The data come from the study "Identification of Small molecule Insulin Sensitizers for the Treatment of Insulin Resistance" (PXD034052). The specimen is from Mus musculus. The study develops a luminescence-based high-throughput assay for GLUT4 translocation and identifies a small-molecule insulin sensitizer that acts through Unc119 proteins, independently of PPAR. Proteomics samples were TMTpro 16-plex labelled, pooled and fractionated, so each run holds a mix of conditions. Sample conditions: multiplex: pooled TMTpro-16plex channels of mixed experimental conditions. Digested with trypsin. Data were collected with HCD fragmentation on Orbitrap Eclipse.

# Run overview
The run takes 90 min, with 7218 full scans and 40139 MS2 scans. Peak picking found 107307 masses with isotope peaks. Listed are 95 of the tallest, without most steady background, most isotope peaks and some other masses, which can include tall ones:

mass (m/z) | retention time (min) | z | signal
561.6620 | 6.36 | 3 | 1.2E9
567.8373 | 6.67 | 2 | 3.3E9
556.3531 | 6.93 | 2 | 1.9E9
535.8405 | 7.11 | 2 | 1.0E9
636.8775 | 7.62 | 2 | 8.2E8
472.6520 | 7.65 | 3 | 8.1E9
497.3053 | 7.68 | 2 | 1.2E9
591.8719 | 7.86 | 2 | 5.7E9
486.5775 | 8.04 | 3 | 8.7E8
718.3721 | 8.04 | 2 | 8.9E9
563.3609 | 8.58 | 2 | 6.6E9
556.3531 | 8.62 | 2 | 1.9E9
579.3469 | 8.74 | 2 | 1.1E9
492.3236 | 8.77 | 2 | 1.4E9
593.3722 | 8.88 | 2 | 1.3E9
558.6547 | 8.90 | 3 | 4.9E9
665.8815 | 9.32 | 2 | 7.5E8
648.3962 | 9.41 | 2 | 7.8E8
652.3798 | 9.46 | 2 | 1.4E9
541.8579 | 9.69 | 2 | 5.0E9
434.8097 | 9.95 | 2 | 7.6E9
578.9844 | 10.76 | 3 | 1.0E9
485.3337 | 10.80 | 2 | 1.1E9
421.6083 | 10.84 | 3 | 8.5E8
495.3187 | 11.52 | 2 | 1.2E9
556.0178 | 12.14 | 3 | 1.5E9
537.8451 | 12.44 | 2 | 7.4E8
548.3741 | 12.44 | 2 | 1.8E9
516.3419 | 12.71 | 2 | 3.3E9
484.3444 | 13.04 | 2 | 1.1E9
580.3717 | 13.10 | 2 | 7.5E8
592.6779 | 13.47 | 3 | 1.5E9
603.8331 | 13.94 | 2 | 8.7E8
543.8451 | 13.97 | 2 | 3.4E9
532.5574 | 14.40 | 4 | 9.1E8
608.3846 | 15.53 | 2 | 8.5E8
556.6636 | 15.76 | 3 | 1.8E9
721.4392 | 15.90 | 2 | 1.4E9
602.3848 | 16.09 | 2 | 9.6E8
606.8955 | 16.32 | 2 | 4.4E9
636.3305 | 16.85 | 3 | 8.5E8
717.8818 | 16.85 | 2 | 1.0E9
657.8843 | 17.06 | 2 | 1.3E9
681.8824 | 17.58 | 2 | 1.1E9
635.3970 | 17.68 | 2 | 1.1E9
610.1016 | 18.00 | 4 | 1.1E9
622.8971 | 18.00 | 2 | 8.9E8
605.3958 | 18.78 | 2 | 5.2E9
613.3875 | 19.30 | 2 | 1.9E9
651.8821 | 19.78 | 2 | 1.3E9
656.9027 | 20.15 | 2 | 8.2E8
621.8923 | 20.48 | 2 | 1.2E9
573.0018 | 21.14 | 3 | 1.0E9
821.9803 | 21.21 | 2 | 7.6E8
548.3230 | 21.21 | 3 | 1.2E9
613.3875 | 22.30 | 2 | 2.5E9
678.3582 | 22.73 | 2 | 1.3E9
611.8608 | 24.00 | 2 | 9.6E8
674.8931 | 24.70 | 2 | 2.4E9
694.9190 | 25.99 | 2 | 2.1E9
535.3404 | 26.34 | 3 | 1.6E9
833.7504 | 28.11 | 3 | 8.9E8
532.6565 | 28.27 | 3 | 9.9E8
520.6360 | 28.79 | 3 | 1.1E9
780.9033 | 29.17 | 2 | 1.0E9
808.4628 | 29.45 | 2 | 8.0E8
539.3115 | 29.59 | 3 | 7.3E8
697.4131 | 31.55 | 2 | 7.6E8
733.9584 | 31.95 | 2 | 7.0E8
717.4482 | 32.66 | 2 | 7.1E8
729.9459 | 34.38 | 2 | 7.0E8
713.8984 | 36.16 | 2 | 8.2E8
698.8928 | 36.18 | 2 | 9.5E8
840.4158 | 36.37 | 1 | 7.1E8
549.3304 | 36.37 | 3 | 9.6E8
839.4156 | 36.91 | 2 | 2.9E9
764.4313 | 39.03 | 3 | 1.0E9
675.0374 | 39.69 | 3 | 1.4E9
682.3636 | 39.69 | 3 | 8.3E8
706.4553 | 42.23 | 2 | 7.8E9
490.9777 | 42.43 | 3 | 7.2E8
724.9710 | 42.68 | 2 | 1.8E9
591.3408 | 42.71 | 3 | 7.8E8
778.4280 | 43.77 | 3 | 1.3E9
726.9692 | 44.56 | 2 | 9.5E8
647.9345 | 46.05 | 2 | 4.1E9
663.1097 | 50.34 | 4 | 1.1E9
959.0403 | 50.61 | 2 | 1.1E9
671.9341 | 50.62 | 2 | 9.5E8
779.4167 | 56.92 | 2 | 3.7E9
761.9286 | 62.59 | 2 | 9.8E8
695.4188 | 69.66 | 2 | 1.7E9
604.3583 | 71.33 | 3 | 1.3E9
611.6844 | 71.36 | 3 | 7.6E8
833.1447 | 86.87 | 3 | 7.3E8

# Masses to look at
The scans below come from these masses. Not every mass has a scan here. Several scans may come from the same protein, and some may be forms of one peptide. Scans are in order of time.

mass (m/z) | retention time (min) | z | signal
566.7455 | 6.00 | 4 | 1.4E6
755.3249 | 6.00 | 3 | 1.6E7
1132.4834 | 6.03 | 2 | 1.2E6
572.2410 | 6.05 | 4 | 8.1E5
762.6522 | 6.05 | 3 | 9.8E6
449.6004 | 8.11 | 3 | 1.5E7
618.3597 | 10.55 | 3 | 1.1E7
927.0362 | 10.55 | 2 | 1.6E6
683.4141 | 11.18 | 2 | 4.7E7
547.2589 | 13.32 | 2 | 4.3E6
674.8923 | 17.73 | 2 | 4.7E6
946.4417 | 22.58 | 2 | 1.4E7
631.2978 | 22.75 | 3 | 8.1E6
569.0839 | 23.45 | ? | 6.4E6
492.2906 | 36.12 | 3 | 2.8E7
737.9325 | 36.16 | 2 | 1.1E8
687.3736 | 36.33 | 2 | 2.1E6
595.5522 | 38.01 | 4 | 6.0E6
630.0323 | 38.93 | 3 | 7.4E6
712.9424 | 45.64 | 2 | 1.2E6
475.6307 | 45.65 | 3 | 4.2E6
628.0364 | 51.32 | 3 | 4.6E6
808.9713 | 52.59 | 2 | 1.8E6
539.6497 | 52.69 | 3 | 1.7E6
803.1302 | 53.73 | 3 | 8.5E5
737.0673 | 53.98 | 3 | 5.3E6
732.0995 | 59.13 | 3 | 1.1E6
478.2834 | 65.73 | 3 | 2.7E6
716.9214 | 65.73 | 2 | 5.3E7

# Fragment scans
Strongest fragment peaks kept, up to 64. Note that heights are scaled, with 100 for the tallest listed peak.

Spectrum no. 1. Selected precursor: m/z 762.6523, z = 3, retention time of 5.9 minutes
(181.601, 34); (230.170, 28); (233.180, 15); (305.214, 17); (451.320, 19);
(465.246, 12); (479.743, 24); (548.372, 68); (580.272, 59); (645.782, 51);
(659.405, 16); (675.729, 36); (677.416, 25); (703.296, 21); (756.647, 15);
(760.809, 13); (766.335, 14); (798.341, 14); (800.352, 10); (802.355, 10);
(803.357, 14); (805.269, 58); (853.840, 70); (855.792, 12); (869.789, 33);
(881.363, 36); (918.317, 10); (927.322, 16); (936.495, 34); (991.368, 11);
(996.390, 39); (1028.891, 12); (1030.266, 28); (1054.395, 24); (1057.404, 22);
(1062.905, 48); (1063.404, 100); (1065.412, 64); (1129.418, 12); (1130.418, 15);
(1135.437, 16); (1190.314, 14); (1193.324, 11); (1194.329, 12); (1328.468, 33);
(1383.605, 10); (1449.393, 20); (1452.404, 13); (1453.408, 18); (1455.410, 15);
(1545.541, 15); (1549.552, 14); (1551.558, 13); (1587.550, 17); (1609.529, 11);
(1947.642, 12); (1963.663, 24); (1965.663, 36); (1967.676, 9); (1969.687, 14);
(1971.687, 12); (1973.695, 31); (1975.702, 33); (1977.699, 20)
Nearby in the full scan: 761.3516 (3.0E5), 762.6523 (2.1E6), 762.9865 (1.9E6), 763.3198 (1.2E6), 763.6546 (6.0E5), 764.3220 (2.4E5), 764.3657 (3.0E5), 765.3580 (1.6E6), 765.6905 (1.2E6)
Putative peptide: (tmtpro)-C(cam)DGEDDC(cam)GDGSDEPK(tmtpro) and a sodium ion in place of a proton (+21.982 Da), position not fixed by the fragments
Assignment confidence: strong
Source protein: Prolow-density lipoprotein receptor-related protein 1 (Lrp1, Q91ZX7)
Peaks accounted for:
whole tag: 305.214
y1: 451.320
b1: 465.246
y2: 548.372
b2: 580.272
y9 2+: 645.782
y3-H2O: 659.405
y3: 677.416
y10 2+: 703.296
precursor-H2O 3+: 756.647
y11 2+: 760.809
b4: 766.335
y13 2+: 853.840
b5: 881.363
y6: 936.495
b6: 996.390
b12: 1609.529

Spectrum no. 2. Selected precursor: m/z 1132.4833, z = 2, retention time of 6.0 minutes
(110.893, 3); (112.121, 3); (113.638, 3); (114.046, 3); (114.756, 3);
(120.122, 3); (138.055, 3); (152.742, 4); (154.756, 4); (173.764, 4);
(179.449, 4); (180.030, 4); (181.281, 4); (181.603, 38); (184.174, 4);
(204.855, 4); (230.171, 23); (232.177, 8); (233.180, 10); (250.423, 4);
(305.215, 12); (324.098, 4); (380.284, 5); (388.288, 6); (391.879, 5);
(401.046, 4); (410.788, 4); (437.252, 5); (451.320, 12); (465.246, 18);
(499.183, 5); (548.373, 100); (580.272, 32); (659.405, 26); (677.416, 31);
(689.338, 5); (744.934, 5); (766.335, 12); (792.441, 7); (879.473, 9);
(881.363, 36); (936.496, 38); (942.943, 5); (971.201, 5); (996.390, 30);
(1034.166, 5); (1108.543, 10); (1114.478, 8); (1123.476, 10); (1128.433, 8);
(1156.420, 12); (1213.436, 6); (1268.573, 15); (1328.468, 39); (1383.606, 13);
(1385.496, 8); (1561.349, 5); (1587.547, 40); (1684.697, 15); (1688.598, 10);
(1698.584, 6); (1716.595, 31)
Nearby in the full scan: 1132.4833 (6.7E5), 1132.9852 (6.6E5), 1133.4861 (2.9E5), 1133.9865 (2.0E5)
Against scan 1, this peptide measures about 21.98 Da lighter. Shared peaks include scan 1's b2, b4, b5, b6, y1, y2, y3 and y6. Shifted by that mass: that scan's b12 to 1587.547.
Putative peptide: (tmtpro)-C(cam)DGEDDC(cam)GDGSDEPK(tmtpro)
Assignment confidence: very strong
Source protein: Prolow-density lipoprotein receptor-related protein 1 (Lrp1, Q91ZX7)
Peaks accounted for:
whole tag: 305.215
a1: 437.252
y1: 451.320
b1: 465.246
y2: 548.373
b2: 580.272
y3-H2O: 659.405
y3: 677.416
b4: 766.335
y4: 792.441
y5: 879.473
b5: 881.363
y6: 936.496
b6: 996.390
y8: 1108.543
precursor-H2O 2+: 1123.476
a7: 1128.433
b7: 1156.420
b8: 1213.436
y9: 1268.573
b9: 1328.468
y10: 1383.606
b10: 1385.496
b12: 1587.547
y13: 1684.697
a13: 1688.598
b13-H2O: 1698.584
b13: 1716.595

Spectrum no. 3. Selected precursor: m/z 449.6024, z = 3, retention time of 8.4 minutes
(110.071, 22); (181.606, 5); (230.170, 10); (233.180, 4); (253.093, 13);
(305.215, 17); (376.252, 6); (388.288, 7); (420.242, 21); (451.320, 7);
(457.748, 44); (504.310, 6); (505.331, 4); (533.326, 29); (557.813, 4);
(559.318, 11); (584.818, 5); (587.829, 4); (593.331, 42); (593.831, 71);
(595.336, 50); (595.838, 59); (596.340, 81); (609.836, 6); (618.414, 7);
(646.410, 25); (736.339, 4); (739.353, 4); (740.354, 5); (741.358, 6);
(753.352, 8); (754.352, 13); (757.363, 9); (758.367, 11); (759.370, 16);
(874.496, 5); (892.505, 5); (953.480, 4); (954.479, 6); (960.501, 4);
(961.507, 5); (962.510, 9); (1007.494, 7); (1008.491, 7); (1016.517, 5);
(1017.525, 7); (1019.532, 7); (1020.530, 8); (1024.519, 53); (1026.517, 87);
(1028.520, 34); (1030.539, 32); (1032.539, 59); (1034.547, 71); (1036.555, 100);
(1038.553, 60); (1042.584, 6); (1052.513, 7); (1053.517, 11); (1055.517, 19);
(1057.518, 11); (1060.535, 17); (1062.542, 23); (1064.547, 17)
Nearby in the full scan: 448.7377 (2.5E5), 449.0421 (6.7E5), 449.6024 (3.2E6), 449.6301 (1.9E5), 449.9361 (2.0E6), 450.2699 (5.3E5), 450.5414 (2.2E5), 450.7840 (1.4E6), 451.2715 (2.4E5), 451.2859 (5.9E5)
Putative peptide: no peptide assigned

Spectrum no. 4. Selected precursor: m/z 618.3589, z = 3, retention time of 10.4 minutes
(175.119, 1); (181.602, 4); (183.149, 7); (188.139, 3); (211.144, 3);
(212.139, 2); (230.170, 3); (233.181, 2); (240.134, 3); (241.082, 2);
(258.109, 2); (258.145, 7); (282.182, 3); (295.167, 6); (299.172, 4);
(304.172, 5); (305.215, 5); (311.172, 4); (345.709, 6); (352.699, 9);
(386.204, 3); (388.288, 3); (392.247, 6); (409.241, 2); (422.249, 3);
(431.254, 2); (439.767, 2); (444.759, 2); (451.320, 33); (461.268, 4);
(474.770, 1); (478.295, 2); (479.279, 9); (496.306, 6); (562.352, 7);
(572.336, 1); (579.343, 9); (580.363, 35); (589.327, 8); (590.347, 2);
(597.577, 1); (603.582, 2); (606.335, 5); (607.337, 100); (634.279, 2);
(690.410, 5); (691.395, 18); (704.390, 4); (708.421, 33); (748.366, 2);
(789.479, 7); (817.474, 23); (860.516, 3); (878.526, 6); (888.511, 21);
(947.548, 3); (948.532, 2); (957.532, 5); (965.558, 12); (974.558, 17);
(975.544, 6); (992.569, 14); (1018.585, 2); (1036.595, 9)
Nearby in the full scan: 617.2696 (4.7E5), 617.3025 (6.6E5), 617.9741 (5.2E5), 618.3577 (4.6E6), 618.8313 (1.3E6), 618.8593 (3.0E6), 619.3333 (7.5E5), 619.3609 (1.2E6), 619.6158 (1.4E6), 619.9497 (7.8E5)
Putative peptide: (tmtpro)-SSQPLASK(ac)QEK(tmtpro)
Assignment confidence: strong
Source protein: High mobility group protein HMG-I/HMG-Y (Hmga1, P17095)
Peaks accounted for:
internal PL-CO: 183.149
internal PL: 211.144
internal SK(ac)-H2O: 240.134
internal QE: 258.109
internal SK(ac): 258.145
internal PLA: 282.182
internal K(ac)Q: 299.172
whole tag: 305.215
y3-H2O 2+: 345.709
internal SK(ac)Q: 386.204
b1: 392.247
y4-NH3 2+: 431.254
y4 2+: 439.767
y1: 451.320
b2-H2O: 461.268
y5-NH3 2+: 474.770
b2: 479.279
y2-H2O: 562.352
a3: 579.343
y2: 580.363
b3-H2O: 589.327
b3: 607.337
y3-H2O: 690.410
y3-NH3: 691.395
b4: 704.390
y3: 708.421
a5: 789.479
b5: 817.474
y4-H2O: 860.516
y4: 878.526
b6: 888.511
y5-H2O: 947.548
y5-NH3: 948.532
b7-H2O: 957.532
y5: 965.558
b7: 975.544
y6-H2O: 1018.585
y6: 1036.595

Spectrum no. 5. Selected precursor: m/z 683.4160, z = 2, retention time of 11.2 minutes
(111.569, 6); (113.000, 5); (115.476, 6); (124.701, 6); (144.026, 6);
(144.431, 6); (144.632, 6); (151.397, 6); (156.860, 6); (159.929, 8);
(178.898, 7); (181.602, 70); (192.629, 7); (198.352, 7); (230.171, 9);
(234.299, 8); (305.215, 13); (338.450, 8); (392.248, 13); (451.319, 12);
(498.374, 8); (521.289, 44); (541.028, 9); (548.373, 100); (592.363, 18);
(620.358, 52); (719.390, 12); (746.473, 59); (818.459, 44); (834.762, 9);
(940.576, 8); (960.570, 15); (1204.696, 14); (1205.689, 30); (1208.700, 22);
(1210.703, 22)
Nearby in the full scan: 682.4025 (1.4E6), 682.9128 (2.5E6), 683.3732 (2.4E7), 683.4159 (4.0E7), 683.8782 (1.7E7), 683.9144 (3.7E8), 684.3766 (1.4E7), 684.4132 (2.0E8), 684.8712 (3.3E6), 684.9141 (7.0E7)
Putative peptide: (tmtpro)-SEVPTPK(tmtpro)
Assignment confidence: strong
Source protein: High mobility group protein HMG-I/HMG-Y (Hmga1, P17095)
Peaks accounted for:
whole tag: 305.215
b1: 392.248
y1: 451.319
b2: 521.289
y2: 548.373
a3: 592.363
b3: 620.358
y4: 746.473
b5: 818.459

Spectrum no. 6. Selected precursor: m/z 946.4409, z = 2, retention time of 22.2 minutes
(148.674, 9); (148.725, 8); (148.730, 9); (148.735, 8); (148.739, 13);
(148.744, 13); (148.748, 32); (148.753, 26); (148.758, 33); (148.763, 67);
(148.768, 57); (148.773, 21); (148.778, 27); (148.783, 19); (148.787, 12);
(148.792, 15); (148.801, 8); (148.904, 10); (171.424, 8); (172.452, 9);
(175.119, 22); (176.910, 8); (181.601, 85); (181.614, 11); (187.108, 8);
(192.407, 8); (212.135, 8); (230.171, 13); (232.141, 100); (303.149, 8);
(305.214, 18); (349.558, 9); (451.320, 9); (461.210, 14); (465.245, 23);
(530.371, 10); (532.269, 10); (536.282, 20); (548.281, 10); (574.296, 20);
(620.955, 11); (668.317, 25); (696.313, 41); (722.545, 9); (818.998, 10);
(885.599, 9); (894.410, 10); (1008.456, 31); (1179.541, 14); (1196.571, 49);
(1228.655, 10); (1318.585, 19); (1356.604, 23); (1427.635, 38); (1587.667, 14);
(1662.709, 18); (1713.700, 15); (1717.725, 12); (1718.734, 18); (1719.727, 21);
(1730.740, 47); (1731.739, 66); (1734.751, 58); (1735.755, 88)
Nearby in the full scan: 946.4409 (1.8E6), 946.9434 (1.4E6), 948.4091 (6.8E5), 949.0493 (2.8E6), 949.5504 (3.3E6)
Putative peptide: (tmtpro)-C(cam)AC(cam)PTNFYLGGDGR
Assignment confidence: very strong
Source protein: Prolow-density lipoprotein receptor-related protein 1 (Lrp1, Q91ZX7)
Peaks accounted for:
y1: 175.119
y2: 232.141
whole tag: 305.214
y5: 461.210
b1: 465.245
b2: 536.282
y6: 574.296
a3: 668.317
b3: 696.313
b5: 894.410
b6: 1008.456
y11-NH3: 1179.541
y11: 1196.571
b8: 1318.585
y12: 1356.604
y13: 1427.635

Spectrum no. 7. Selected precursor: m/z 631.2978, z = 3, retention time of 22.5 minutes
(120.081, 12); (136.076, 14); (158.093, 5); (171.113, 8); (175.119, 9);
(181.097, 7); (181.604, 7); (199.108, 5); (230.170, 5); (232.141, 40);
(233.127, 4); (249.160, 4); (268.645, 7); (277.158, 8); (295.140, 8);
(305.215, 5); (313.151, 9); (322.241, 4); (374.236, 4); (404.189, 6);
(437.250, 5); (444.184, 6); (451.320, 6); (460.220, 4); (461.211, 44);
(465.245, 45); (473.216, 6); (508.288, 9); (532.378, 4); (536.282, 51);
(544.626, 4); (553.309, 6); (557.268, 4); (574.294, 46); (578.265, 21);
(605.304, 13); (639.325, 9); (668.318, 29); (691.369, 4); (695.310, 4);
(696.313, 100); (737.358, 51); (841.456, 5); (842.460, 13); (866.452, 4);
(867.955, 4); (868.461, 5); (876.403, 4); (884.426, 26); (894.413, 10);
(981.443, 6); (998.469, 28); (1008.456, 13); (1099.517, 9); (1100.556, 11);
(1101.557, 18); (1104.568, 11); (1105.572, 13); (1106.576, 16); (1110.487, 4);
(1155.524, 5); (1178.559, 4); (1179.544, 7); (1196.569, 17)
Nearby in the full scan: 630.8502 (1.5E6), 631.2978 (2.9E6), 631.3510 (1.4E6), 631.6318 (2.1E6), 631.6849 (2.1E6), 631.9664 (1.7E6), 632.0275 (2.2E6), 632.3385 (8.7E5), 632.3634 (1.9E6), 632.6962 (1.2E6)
Same neutral mass as scan 6, at another charge and at about the same time. The peaks in common include scan 6's b3, b5, b6, y1, y2, y5, y6 and y11.
Putative peptide: (tmtpro)-C(cam)AC(cam)PTNFYLGGDGR
Assignment confidence: very strong
Source protein: Prolow-density lipoprotein receptor-related protein 1 (Lrp1, Q91ZX7)
Peaks accounted for:
immonium F: 120.081
immonium Y: 136.076
y1-NH3: 158.093
internal LG: 171.113
y1: 175.119
internal PT-H2O: 181.097
internal PT: 199.108
y2: 232.141
internal PTN-H2O: 295.140
whole tag: 305.215
internal PTN: 313.151
y4: 404.189
a1: 437.250
y5-NH3: 444.184
internal PTNF: 460.220
y5: 461.211
b1: 465.245
a2: 508.288
b2: 536.282
y6-NH3: 557.268
y6: 574.294
a3: 668.318
b3: 696.313
y7: 737.358
b5-H2O: 876.403
y8: 884.426
b5: 894.413
y9-NH3: 981.443
y9: 998.469
b6: 1008.456
y10: 1099.517
b7: 1155.524
y11-H2O: 1178.559
y11-NH3: 1179.544
y11: 1196.569

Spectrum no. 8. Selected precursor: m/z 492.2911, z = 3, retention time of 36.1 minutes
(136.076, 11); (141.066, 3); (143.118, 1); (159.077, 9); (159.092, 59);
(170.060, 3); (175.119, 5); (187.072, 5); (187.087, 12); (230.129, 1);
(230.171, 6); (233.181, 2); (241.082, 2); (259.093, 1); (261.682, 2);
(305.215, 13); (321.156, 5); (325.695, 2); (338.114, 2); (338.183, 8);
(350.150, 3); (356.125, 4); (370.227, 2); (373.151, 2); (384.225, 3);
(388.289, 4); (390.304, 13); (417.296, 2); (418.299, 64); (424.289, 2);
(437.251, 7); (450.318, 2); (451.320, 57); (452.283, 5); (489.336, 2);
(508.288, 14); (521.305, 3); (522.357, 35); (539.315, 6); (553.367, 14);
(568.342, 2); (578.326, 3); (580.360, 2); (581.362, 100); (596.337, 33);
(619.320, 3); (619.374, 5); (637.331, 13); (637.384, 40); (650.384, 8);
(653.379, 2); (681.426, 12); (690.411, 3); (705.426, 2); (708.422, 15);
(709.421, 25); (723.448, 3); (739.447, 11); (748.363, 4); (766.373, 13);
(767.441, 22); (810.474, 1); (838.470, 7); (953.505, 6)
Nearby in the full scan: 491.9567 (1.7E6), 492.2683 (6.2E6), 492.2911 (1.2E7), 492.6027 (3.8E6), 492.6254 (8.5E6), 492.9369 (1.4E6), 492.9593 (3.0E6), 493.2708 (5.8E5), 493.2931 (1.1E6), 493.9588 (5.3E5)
Putative peptide: (tmtpro)-LYWADAK(tmtpro)
Assignment confidence: very strong
Source protein: Prolow-density lipoprotein receptor-related protein 1 (Lrp1, Q91ZX7) (or a close relative)
Peaks accounted for:
immonium Y: 136.076
internal AD-CO: 159.077
immonium W: 159.092
internal AD: 187.072
y2 2+: 261.682
whole tag: 305.215
internal YW: 350.150
internal WAD: 373.151
a1: 390.304
b1: 418.299
y1: 451.320
y2: 522.357
a2: 553.367
b2: 581.362
y3-H2O: 619.374
y3: 637.384
y4-H2O: 690.411
y4: 708.422
a3: 739.447
b3: 767.441
b5: 953.505

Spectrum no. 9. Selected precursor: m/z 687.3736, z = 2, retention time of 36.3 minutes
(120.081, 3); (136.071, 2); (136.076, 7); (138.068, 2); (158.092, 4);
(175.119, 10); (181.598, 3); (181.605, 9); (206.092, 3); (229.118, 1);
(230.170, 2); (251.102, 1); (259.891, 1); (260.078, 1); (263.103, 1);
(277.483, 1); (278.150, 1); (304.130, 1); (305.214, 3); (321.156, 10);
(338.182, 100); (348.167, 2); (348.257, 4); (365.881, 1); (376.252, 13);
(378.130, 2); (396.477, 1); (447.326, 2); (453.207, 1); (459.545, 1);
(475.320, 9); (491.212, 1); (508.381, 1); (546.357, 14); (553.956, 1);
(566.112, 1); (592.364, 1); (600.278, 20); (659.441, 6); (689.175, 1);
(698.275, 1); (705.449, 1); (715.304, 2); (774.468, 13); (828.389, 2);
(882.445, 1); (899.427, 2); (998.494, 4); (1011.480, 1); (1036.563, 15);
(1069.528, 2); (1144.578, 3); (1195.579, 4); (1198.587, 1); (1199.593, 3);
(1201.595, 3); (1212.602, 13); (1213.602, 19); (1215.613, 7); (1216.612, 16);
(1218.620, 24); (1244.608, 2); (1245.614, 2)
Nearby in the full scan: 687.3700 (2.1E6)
Putative peptide: (tmtpro)-AVALDFDYR
Assignment confidence: very strong
Source protein: Prolow-density lipoprotein receptor-related protein 1 (Lrp1, Q91ZX7)
Peaks accounted for:
immonium F: 120.081
immonium Y: 136.076
y1-NH3: 158.092
y1: 175.119
internal LD: 229.118
internal DF: 263.103
whole tag: 305.214
y2-NH3: 321.156
y2: 338.182
a1: 348.257
b1: 376.252
internal DFD: 378.130
a2: 447.326
y3: 453.207
b2: 475.320
internal LDFD: 491.212
b3: 546.357
y4: 600.278
b4: 659.441
y5-NH3: 698.275
y5: 715.304
b5: 774.468
y6: 828.389
y7: 899.427
y8: 998.494
b7: 1036.563

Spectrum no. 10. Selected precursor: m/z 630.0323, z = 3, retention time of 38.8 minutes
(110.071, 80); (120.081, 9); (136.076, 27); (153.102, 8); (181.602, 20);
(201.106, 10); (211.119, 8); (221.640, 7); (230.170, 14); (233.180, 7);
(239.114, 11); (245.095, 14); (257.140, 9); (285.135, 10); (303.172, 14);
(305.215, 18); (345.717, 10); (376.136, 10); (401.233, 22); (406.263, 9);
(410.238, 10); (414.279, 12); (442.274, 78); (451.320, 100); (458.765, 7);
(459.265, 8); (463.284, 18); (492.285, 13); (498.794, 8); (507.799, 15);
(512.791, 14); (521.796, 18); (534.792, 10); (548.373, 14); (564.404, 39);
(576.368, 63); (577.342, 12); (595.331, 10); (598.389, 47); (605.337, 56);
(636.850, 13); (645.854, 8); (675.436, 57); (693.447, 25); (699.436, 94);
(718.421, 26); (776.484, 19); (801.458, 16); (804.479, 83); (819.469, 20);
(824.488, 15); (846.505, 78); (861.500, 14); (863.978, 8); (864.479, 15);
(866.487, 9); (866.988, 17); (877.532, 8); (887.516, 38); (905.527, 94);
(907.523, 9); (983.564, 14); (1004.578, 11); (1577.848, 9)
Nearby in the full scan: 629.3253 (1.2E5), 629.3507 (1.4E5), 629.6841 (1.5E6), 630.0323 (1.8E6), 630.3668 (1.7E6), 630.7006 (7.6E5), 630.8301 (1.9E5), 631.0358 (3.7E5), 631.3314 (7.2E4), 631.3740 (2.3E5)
Putative peptide: (tmtpro)-TGIVETHFTFK(tmtpro)
Assignment confidence: very strong
Source protein: Guanine nucleotide-binding protein G(i) subunit alpha-2 (Gnai2, P08752) (or a close relative)
Peaks accounted for:
immonium H: 110.071
immonium F: 120.081
internal TH-CO: 211.119
internal TH: 239.114
internal HF-CO: 257.140
internal HF: 285.135
whole tag: 305.215
b1: 406.263
y1: 451.320
b2: 463.284
y5 2+: 492.285
b7-H2O 2+: 512.791
b7 2+: 521.796
a3: 548.373
b3: 576.368
b8 2+: 595.331
y2: 598.389
b9-H2O 2+: 636.850
b9 2+: 645.854
b4: 675.436
y3: 699.436
a5: 776.484
b5: 804.479
y4: 846.505
a6: 877.532
b6-H2O: 887.516
b6: 905.527
y5: 983.564

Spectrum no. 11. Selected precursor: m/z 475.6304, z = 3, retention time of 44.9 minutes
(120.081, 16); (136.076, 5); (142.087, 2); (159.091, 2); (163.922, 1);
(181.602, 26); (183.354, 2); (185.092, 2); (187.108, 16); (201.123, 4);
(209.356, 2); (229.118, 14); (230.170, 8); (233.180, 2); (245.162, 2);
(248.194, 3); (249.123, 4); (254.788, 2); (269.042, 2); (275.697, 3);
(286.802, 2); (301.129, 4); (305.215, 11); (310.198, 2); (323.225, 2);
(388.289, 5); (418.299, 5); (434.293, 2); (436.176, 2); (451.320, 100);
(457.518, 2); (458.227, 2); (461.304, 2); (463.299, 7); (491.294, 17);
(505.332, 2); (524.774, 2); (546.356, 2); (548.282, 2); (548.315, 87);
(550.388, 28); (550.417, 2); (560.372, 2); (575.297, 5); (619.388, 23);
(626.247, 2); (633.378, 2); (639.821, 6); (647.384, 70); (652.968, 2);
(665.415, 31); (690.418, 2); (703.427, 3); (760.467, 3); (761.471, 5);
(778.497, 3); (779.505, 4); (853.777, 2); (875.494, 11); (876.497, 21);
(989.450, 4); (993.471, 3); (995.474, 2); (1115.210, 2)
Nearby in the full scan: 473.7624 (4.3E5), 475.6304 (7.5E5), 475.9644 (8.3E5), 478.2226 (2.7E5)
Putative peptide: (tmtpro)-WGVIDVK(tmtpro)
Assignment confidence: very strong
Source protein: Cysteine and histidine-rich domain-containing protein 1 (Chordc1, Q9D1P4)
Peaks accounted for:
immonium W: 159.091
internal ID-CO: 201.123
internal ID: 229.118
y2 2+: 275.697
whole tag: 305.215
y1-NH3: 434.293
y1: 451.320
a1: 463.299
b1: 491.294
b2: 548.315
y2: 550.388
a3: 619.388
b3: 647.384
y3: 665.415
b4: 760.467
y4-NH3: 761.471
y4: 778.497
b5: 875.494

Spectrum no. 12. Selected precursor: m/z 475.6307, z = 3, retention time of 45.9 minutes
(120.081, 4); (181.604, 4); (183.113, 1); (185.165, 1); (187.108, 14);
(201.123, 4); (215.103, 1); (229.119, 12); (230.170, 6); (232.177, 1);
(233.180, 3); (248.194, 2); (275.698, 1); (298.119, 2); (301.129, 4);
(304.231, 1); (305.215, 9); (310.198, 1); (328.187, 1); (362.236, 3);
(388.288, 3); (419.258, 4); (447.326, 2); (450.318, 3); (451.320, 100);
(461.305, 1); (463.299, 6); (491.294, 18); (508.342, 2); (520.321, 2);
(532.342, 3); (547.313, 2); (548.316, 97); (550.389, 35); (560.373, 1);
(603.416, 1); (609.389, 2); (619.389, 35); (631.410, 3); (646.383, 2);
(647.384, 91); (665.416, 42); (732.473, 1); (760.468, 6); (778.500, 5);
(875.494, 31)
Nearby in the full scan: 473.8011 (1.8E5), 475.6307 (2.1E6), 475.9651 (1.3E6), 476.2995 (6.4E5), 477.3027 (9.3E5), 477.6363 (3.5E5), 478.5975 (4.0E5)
Same precursor as scan 11. The peaks in common include scan 11's b3, b4, b5, y1, y2, y2 2+, y3 and y4.
Putative peptide: (tmtpro)-WGVIDVK(tmtpro)
Assignment confidence: very strong
Source protein: Cysteine and histidine-rich domain-containing protein 1 (Chordc1, Q9D1P4)
Peaks accounted for:
internal DV-CO: 187.108
internal ID-CO: 201.123
internal DV: 215.103
internal ID: 229.119
y2 2+: 275.698
whole tag: 305.215
internal VID: 328.187
y1: 451.320
a1: 463.299
b1: 491.294
a2: 520.321
b2: 548.316
y2: 550.389
a3: 619.389
b3: 647.384
y3: 665.416
a4: 732.473
b4: 760.468
y4: 778.500
b5: 875.494

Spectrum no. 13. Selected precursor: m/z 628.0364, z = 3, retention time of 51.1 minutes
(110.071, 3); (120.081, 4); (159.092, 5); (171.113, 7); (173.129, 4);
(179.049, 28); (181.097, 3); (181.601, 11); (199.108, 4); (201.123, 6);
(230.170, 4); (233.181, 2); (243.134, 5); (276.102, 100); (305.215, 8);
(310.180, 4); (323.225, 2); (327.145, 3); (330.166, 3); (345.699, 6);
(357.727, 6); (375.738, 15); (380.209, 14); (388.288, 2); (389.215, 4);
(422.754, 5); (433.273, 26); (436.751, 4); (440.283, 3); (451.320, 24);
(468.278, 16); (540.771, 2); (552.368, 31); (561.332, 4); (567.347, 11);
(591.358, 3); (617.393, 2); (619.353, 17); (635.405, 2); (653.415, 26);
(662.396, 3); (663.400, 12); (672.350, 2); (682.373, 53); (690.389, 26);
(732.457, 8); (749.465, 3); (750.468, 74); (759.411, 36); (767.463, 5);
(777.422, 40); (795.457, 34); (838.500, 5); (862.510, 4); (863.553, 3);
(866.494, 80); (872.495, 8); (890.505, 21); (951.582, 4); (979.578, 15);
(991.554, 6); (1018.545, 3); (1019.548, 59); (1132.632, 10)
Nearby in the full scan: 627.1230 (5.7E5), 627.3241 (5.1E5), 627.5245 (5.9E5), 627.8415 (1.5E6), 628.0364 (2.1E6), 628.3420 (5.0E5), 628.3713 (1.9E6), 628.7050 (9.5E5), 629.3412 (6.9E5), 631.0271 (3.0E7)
Putative peptide: (tmtpro)-QWASLELPTTK(tmtpro)
Assignment confidence: very strong
Source protein: Cysteine and histidine-rich domain-containing protein 1 (Chordc1, Q9D1P4)
Peaks accounted for:
immonium W: 159.092
internal PT-CO: 171.113
internal SL-CO: 173.129
internal PT-H2O: 181.097
internal PT: 199.108
internal SL: 201.123
internal LE: 243.134
whole tag: 305.215
internal SLE: 330.166
y4 2+: 375.738
b1: 433.273
y1: 451.320
y2: 552.368
a2: 591.358
b2: 619.353
y3-H2O: 635.405
y3: 653.415
a3: 662.396
b3: 690.389
y4-H2O: 732.457
y4: 750.468
b4-H2O: 759.411
b4: 777.422
a5: 862.510
y5: 863.553
b5-H2O: 872.495
b5: 890.505
a6: 991.554
b6: 1019.548
b7: 1132.632

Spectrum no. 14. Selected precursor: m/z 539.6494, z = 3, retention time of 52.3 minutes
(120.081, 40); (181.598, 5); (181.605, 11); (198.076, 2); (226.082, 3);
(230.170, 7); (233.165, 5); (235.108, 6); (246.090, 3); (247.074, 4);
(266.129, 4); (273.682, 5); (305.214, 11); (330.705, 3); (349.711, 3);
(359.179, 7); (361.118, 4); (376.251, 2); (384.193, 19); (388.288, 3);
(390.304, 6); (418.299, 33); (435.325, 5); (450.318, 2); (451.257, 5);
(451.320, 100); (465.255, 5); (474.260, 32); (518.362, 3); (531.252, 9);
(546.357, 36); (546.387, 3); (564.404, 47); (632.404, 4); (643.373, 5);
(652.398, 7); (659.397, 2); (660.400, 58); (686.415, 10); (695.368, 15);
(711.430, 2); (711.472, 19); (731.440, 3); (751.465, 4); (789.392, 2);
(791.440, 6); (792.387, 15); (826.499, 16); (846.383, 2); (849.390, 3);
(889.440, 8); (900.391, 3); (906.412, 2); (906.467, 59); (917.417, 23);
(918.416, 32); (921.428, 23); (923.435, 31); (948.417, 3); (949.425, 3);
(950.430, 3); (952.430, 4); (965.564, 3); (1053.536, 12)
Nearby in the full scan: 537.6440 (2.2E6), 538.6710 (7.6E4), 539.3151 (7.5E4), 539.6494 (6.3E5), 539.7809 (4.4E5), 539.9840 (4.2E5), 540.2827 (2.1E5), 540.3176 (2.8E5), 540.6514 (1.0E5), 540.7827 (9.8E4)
Putative peptide: (tmtpro)-LQNMDFLK(tmtpro)
Assignment confidence: very strong
Source protein: HAUS augmin-like complex subunit 1 (Haus1, Q8BHX1)
Peaks accounted for:
immonium F: 120.081
internal NM: 246.090
internal MD: 247.074
whole tag: 305.214
internal NMD: 361.118
a1: 390.304
b1: 418.299
y1: 451.320
a2: 518.362
b2: 546.357
y2: 564.404
a3: 632.404
b3-NH3: 643.373
b3: 660.400
y3: 711.472
b4: 791.440
y4: 826.499
b5-NH3: 889.440
b5: 906.467
b6: 1053.536

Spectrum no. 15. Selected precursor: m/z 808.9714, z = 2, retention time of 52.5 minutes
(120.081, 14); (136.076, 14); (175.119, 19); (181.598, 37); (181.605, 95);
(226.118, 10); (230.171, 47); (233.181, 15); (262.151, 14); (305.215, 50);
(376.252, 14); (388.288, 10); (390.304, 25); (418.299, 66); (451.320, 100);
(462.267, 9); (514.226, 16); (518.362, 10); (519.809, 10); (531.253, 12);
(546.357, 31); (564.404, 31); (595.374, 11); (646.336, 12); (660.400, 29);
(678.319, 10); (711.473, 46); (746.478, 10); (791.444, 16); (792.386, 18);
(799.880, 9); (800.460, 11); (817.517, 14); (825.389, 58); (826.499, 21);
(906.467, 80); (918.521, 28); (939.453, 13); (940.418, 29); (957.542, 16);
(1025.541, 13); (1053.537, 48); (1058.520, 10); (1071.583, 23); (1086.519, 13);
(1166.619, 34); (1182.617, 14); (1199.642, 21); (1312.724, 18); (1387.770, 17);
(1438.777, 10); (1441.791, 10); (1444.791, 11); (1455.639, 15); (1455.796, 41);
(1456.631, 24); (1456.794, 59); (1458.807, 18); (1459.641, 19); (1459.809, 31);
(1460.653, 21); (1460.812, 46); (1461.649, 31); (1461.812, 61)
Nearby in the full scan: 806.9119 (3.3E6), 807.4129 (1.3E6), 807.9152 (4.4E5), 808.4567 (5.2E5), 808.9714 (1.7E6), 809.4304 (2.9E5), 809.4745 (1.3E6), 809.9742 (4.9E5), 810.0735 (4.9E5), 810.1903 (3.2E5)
The same neutral mass as scan 14, in a different charge state and at about the same time. The peaks in common include scan 14's b3, b4, b5, b6, y1, y2, y3 and y4.
Putative peptide: (tmtpro)-LQNMDFLK(tmtpro)
Assignment confidence: very strong
Source protein: HAUS augmin-like complex subunit 1 (Haus1, Q8BHX1)
Peaks accounted for:
immonium F: 120.081
whole tag: 305.215
a1: 390.304
b1: 418.299
y1: 451.320
a2: 518.362
b2: 546.357
y2: 564.404
b3: 660.400
y3: 711.473
b4: 791.444
precursor-NH3 2+: 800.460
y4: 826.499
b5: 906.467
y5: 957.542
a6: 1025.541
b6: 1053.537
y6: 1071.583
b7: 1166.619
y7-NH3: 1182.617
y7: 1199.642

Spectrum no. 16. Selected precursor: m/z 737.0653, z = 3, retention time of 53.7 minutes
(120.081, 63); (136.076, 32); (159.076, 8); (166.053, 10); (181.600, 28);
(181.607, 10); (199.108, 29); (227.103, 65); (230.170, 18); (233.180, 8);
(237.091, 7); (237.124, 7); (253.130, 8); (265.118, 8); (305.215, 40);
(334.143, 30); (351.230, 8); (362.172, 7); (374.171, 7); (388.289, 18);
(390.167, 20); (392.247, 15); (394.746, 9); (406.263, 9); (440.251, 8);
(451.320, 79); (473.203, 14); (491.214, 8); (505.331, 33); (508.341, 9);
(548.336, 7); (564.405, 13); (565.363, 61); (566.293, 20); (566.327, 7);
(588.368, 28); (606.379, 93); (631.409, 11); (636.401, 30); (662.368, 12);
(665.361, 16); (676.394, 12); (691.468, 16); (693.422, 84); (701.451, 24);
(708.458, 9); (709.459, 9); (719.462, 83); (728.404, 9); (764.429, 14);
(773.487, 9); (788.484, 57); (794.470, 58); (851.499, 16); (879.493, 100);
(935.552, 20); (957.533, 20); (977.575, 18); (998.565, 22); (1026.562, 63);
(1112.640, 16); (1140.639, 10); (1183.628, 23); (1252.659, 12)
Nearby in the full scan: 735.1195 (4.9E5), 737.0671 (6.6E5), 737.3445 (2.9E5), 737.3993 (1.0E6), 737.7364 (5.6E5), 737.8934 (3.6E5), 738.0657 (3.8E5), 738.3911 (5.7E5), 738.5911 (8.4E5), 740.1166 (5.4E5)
Putative peptide: (tmtpro)-SLTIC(cam)FPEYTGANK(tmtpro)
Assignment confidence: very strong
Source protein: Guanine nucleotide-binding protein G(i) subunit alpha-2 (Gnai2, P08752)
Peaks accounted for:
immonium F: 120.081
immonium Y: 136.076
internal TG: 159.076
internal PE-CO: 199.108
internal PE: 227.103
internal YT-CO: 237.124
internal YT: 265.118
whole tag: 305.215
internal FPE: 374.171
internal PEY: 390.167
b1: 392.247
y1: 451.320
internal PEYT: 491.214
b2: 505.331
y2-NH3: 548.336
y2: 565.363
b3-H2O: 588.368
b3: 606.379
y3: 636.401
y4-NH3: 676.394
a4: 691.468
y4: 693.422
b4-H2O: 701.451
b4: 719.462
y5: 794.470
a5: 851.499
b5: 879.493
y6: 957.533
a6: 998.565
b6: 1026.562
y8: 1183.628
b8: 1252.659

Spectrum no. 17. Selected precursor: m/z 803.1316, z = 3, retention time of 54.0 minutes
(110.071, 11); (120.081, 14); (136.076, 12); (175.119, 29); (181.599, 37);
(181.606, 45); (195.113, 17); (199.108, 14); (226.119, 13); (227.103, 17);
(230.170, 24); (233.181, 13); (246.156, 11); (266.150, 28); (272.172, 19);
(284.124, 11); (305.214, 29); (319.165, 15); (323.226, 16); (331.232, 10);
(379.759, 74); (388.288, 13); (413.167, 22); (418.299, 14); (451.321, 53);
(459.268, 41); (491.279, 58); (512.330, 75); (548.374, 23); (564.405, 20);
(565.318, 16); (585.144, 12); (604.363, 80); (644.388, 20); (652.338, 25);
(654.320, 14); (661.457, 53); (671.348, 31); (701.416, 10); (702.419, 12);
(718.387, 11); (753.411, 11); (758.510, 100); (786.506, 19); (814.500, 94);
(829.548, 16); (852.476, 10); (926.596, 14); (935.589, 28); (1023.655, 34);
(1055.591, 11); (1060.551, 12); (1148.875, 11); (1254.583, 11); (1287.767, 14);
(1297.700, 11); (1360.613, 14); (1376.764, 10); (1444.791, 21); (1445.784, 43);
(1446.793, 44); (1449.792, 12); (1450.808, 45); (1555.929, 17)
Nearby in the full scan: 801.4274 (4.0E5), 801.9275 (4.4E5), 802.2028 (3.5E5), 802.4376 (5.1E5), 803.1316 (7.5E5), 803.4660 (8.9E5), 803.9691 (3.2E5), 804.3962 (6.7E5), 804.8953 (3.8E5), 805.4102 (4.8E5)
Putative peptide: (tmtpro)-ADIPLPEGEASPPAPPLK(tmtpro)
Assignment confidence: very strong
Source protein: V-type proton ATPase 116 kDa subunit a 2 (Atp6v0a2, P15920)
Peaks accounted for:
internal PP: 195.113
internal PE-CO: 199.108
internal PE: 227.103
internal PPA: 266.150
internal PEG: 284.124
whole tag: 305.214
y3 2+: 331.232
y4 2+: 379.759
internal PEGE: 413.167
y1: 451.321
b2: 491.279
y7 2+: 512.330
y2: 564.405
b3: 604.363
y3: 661.457
b4: 701.416
y4: 758.510
a5: 786.506
b5: 814.500
y5: 829.548
y6: 926.596
y7: 1023.655
b10: 1297.700

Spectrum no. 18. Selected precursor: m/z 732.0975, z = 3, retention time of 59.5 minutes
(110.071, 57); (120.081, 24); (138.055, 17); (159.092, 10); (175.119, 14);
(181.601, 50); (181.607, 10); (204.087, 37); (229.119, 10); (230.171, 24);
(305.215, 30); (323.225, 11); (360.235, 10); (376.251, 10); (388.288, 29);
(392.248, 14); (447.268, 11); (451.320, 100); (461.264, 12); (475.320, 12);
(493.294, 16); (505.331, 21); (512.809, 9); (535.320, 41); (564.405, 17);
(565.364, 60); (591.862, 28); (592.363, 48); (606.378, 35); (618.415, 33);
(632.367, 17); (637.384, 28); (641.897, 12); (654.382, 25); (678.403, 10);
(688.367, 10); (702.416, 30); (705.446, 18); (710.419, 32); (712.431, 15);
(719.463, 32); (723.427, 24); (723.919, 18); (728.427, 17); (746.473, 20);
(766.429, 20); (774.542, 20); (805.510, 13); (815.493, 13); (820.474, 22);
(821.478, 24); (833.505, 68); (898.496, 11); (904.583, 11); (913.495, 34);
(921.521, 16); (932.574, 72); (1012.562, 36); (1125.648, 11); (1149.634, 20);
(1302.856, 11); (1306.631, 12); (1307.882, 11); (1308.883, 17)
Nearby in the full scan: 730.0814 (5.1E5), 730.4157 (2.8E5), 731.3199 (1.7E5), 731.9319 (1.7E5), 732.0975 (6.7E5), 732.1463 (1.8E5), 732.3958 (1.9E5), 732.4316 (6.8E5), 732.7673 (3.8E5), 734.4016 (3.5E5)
Putative peptide: (tmtpro)-STLLNVHIVFEGEK(tmtpro)
Assignment confidence: very strong
Source protein: Cysteine and histidine-rich domain-containing protein 1 (Chordc1, Q9D1P4)
Peaks accounted for:
immonium H: 110.071
immonium F: 120.081
whole tag: 305.215
b1: 392.248
y1: 451.320
b2: 493.294
b7 2+: 535.320
b8 2+: 591.862
b3: 606.378
y3: 637.384
b4: 719.463
y4: 766.429
a5: 805.510
b5-H2O: 815.493
b5: 833.505
a6: 904.583
y5: 913.495
b6: 932.574
y6: 1012.562
y7: 1125.648

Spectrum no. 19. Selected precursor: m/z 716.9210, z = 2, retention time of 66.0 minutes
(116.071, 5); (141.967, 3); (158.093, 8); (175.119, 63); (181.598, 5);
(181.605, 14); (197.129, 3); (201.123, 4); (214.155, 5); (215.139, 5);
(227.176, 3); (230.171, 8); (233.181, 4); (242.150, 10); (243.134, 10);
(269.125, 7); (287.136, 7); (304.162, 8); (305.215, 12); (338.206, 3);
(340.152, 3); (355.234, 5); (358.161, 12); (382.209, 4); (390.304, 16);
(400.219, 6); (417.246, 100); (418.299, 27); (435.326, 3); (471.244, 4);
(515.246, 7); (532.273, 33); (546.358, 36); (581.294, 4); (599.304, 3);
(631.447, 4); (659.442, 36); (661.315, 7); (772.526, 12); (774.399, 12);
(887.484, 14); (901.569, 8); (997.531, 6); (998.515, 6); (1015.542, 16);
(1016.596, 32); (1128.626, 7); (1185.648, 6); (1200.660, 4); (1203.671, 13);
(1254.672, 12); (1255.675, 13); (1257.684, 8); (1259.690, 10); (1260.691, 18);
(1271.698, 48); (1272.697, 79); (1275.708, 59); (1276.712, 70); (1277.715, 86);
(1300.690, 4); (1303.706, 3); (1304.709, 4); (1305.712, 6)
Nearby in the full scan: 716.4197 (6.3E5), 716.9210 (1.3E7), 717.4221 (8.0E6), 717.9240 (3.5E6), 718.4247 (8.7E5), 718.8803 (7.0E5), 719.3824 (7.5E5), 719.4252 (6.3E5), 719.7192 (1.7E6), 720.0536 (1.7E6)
Putative peptide: (tmtpro)-LQLLEDLER
Assignment confidence: very strong
Source protein: Laminin subunit beta-1 (Lamb1, P02469)
Peaks accounted for:
y1-NH3: 158.093
y1: 175.119
internal QL-CO: 214.155
internal LE-CO: 215.139
internal LL: 227.176
internal QL: 242.150
internal LE: 243.134
y2-NH3: 287.136
y2: 304.162
whole tag: 305.215
internal LED-H2O: 340.152
internal QLL: 355.234
internal LED: 358.161
a1: 390.304
y3-NH3: 400.219
y3: 417.246
b1: 418.299
internal LLED: 471.244
y4-NH3: 515.246
y4: 532.273
b2: 546.358
a3: 631.447
b3: 659.442
y5: 661.315
b4: 772.526
y6: 774.399
y7: 887.484
b5: 901.569
y8-H2O: 997.531
y8-NH3: 998.515
y8: 1015.542
b6: 1016.596

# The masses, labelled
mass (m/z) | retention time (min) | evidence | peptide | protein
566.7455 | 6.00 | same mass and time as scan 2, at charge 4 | (tmtpro)-C(cam)DGEDDC(cam)GDGSDEPK(tmtpro) | Lrp1
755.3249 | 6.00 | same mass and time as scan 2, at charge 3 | (tmtpro)-C(cam)DGEDDC(cam)GDGSDEPK(tmtpro) | Lrp1
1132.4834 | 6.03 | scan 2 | (tmtpro)-C(cam)DGEDDC(cam)GDGSDEPK(tmtpro) | Lrp1
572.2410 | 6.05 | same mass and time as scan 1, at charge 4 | (tmtpro)-C(cam)DGEDDC(cam)GDGSDEPK(tmtpro) with a sodium ion in place of a proton (+21.982 Da) (unlocalised) | Lrp1
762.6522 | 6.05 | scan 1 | (tmtpro)-C(cam)DGEDDC(cam)GDGSDEPK(tmtpro), carrying a sodium ion in place of a proton (+21.982 Da) at an undetermined site | Lrp1
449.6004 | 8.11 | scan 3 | no label | -
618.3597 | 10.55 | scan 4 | (tmtpro)-SSQPLASK(ac)QEK(tmtpro) | Hmga1
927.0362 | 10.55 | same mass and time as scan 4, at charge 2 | (tmtpro)-SSQPLASK(ac)QEK(tmtpro) | Hmga1
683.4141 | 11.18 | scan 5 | (tmtpro)-SEVPTPK(tmtpro) | Hmga1
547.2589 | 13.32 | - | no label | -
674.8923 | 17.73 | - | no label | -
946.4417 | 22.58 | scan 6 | (tmtpro)-C(cam)AC(cam)PTNFYLGGDGR | Lrp1
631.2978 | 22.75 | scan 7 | (tmtpro)-C(cam)AC(cam)PTNFYLGGDGR | Lrp1
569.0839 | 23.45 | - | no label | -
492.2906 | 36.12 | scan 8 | (tmtpro)-LYWADAK(tmtpro) | Lrp1 (or a close relative)
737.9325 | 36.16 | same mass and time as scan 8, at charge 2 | (tmtpro)-LYWADAK(tmtpro) | Lrp1 (or a close relative)
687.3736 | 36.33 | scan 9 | (tmtpro)-AVALDFDYR | Lrp1
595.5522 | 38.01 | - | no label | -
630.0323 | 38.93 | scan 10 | (tmtpro)-TGIVETHFTFK(tmtpro) | Gnai2 (or a close relative)
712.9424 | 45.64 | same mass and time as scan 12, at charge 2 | (tmtpro)-WGVIDVK(tmtpro) | Chordc1
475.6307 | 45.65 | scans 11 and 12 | (tmtpro)-WGVIDVK(tmtpro) | Chordc1
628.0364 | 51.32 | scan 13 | (tmtpro)-QWASLELPTTK(tmtpro) | Chordc1
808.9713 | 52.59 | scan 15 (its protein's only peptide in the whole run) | (tmtpro)-LQNMDFLK(tmtpro) | Haus1 (rests on one peptide)
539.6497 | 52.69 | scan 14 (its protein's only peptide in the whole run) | (tmtpro)-LQNMDFLK(tmtpro) | Haus1 (rests on one peptide)
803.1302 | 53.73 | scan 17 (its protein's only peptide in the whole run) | (tmtpro)-ADIPLPEGEASPPAPPLK(tmtpro) | Atp6v0a2 (rests on one peptide)
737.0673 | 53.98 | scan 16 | (tmtpro)-SLTIC(cam)FPEYTGANK(tmtpro) | Gnai2
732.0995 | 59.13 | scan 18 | (tmtpro)-STLLNVHIVFEGEK(tmtpro) | Chordc1
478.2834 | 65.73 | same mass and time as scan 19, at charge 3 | (tmtpro)-LQLLEDLER | Lamb1
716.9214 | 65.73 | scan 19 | (tmtpro)-LQLLEDLER | Lamb1

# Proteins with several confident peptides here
- Scans 1, 2, 6, 7, 8 and 9: 4 peptides of Prolow-density lipoprotein receptor-related protein 1 (Lrp1, Q91ZX7). These scans cover residues 3060-3068, 3316-3329, 3515-3529 and 4060-4066 of its 4545 residues. 1 of the peptides could also come from a close relative.
- Scans 4 and 5: 2 peptides of High mobility group protein HMG-I/HMG-Y (Hmga1, P17095). These scans cover residues 8-18 and 49-55 of its 107 residues.
- Scans 10 and 16: 2 peptides of Guanine nucleotide-binding protein G(i) subunit alpha-2 (Gnai2, P08752). These scans cover residues 183-193 and 283-296 of its 355 residues. 1 of the peptides could also come from a close relative.
- Scans 11, 12, 13 and 18: 3 peptides of Cysteine and histidine-rich domain-containing protein 1 (Chordc1, Q9D1P4). These scans cover residues 261-274, 283-289 and 311-321 of its 331 residues.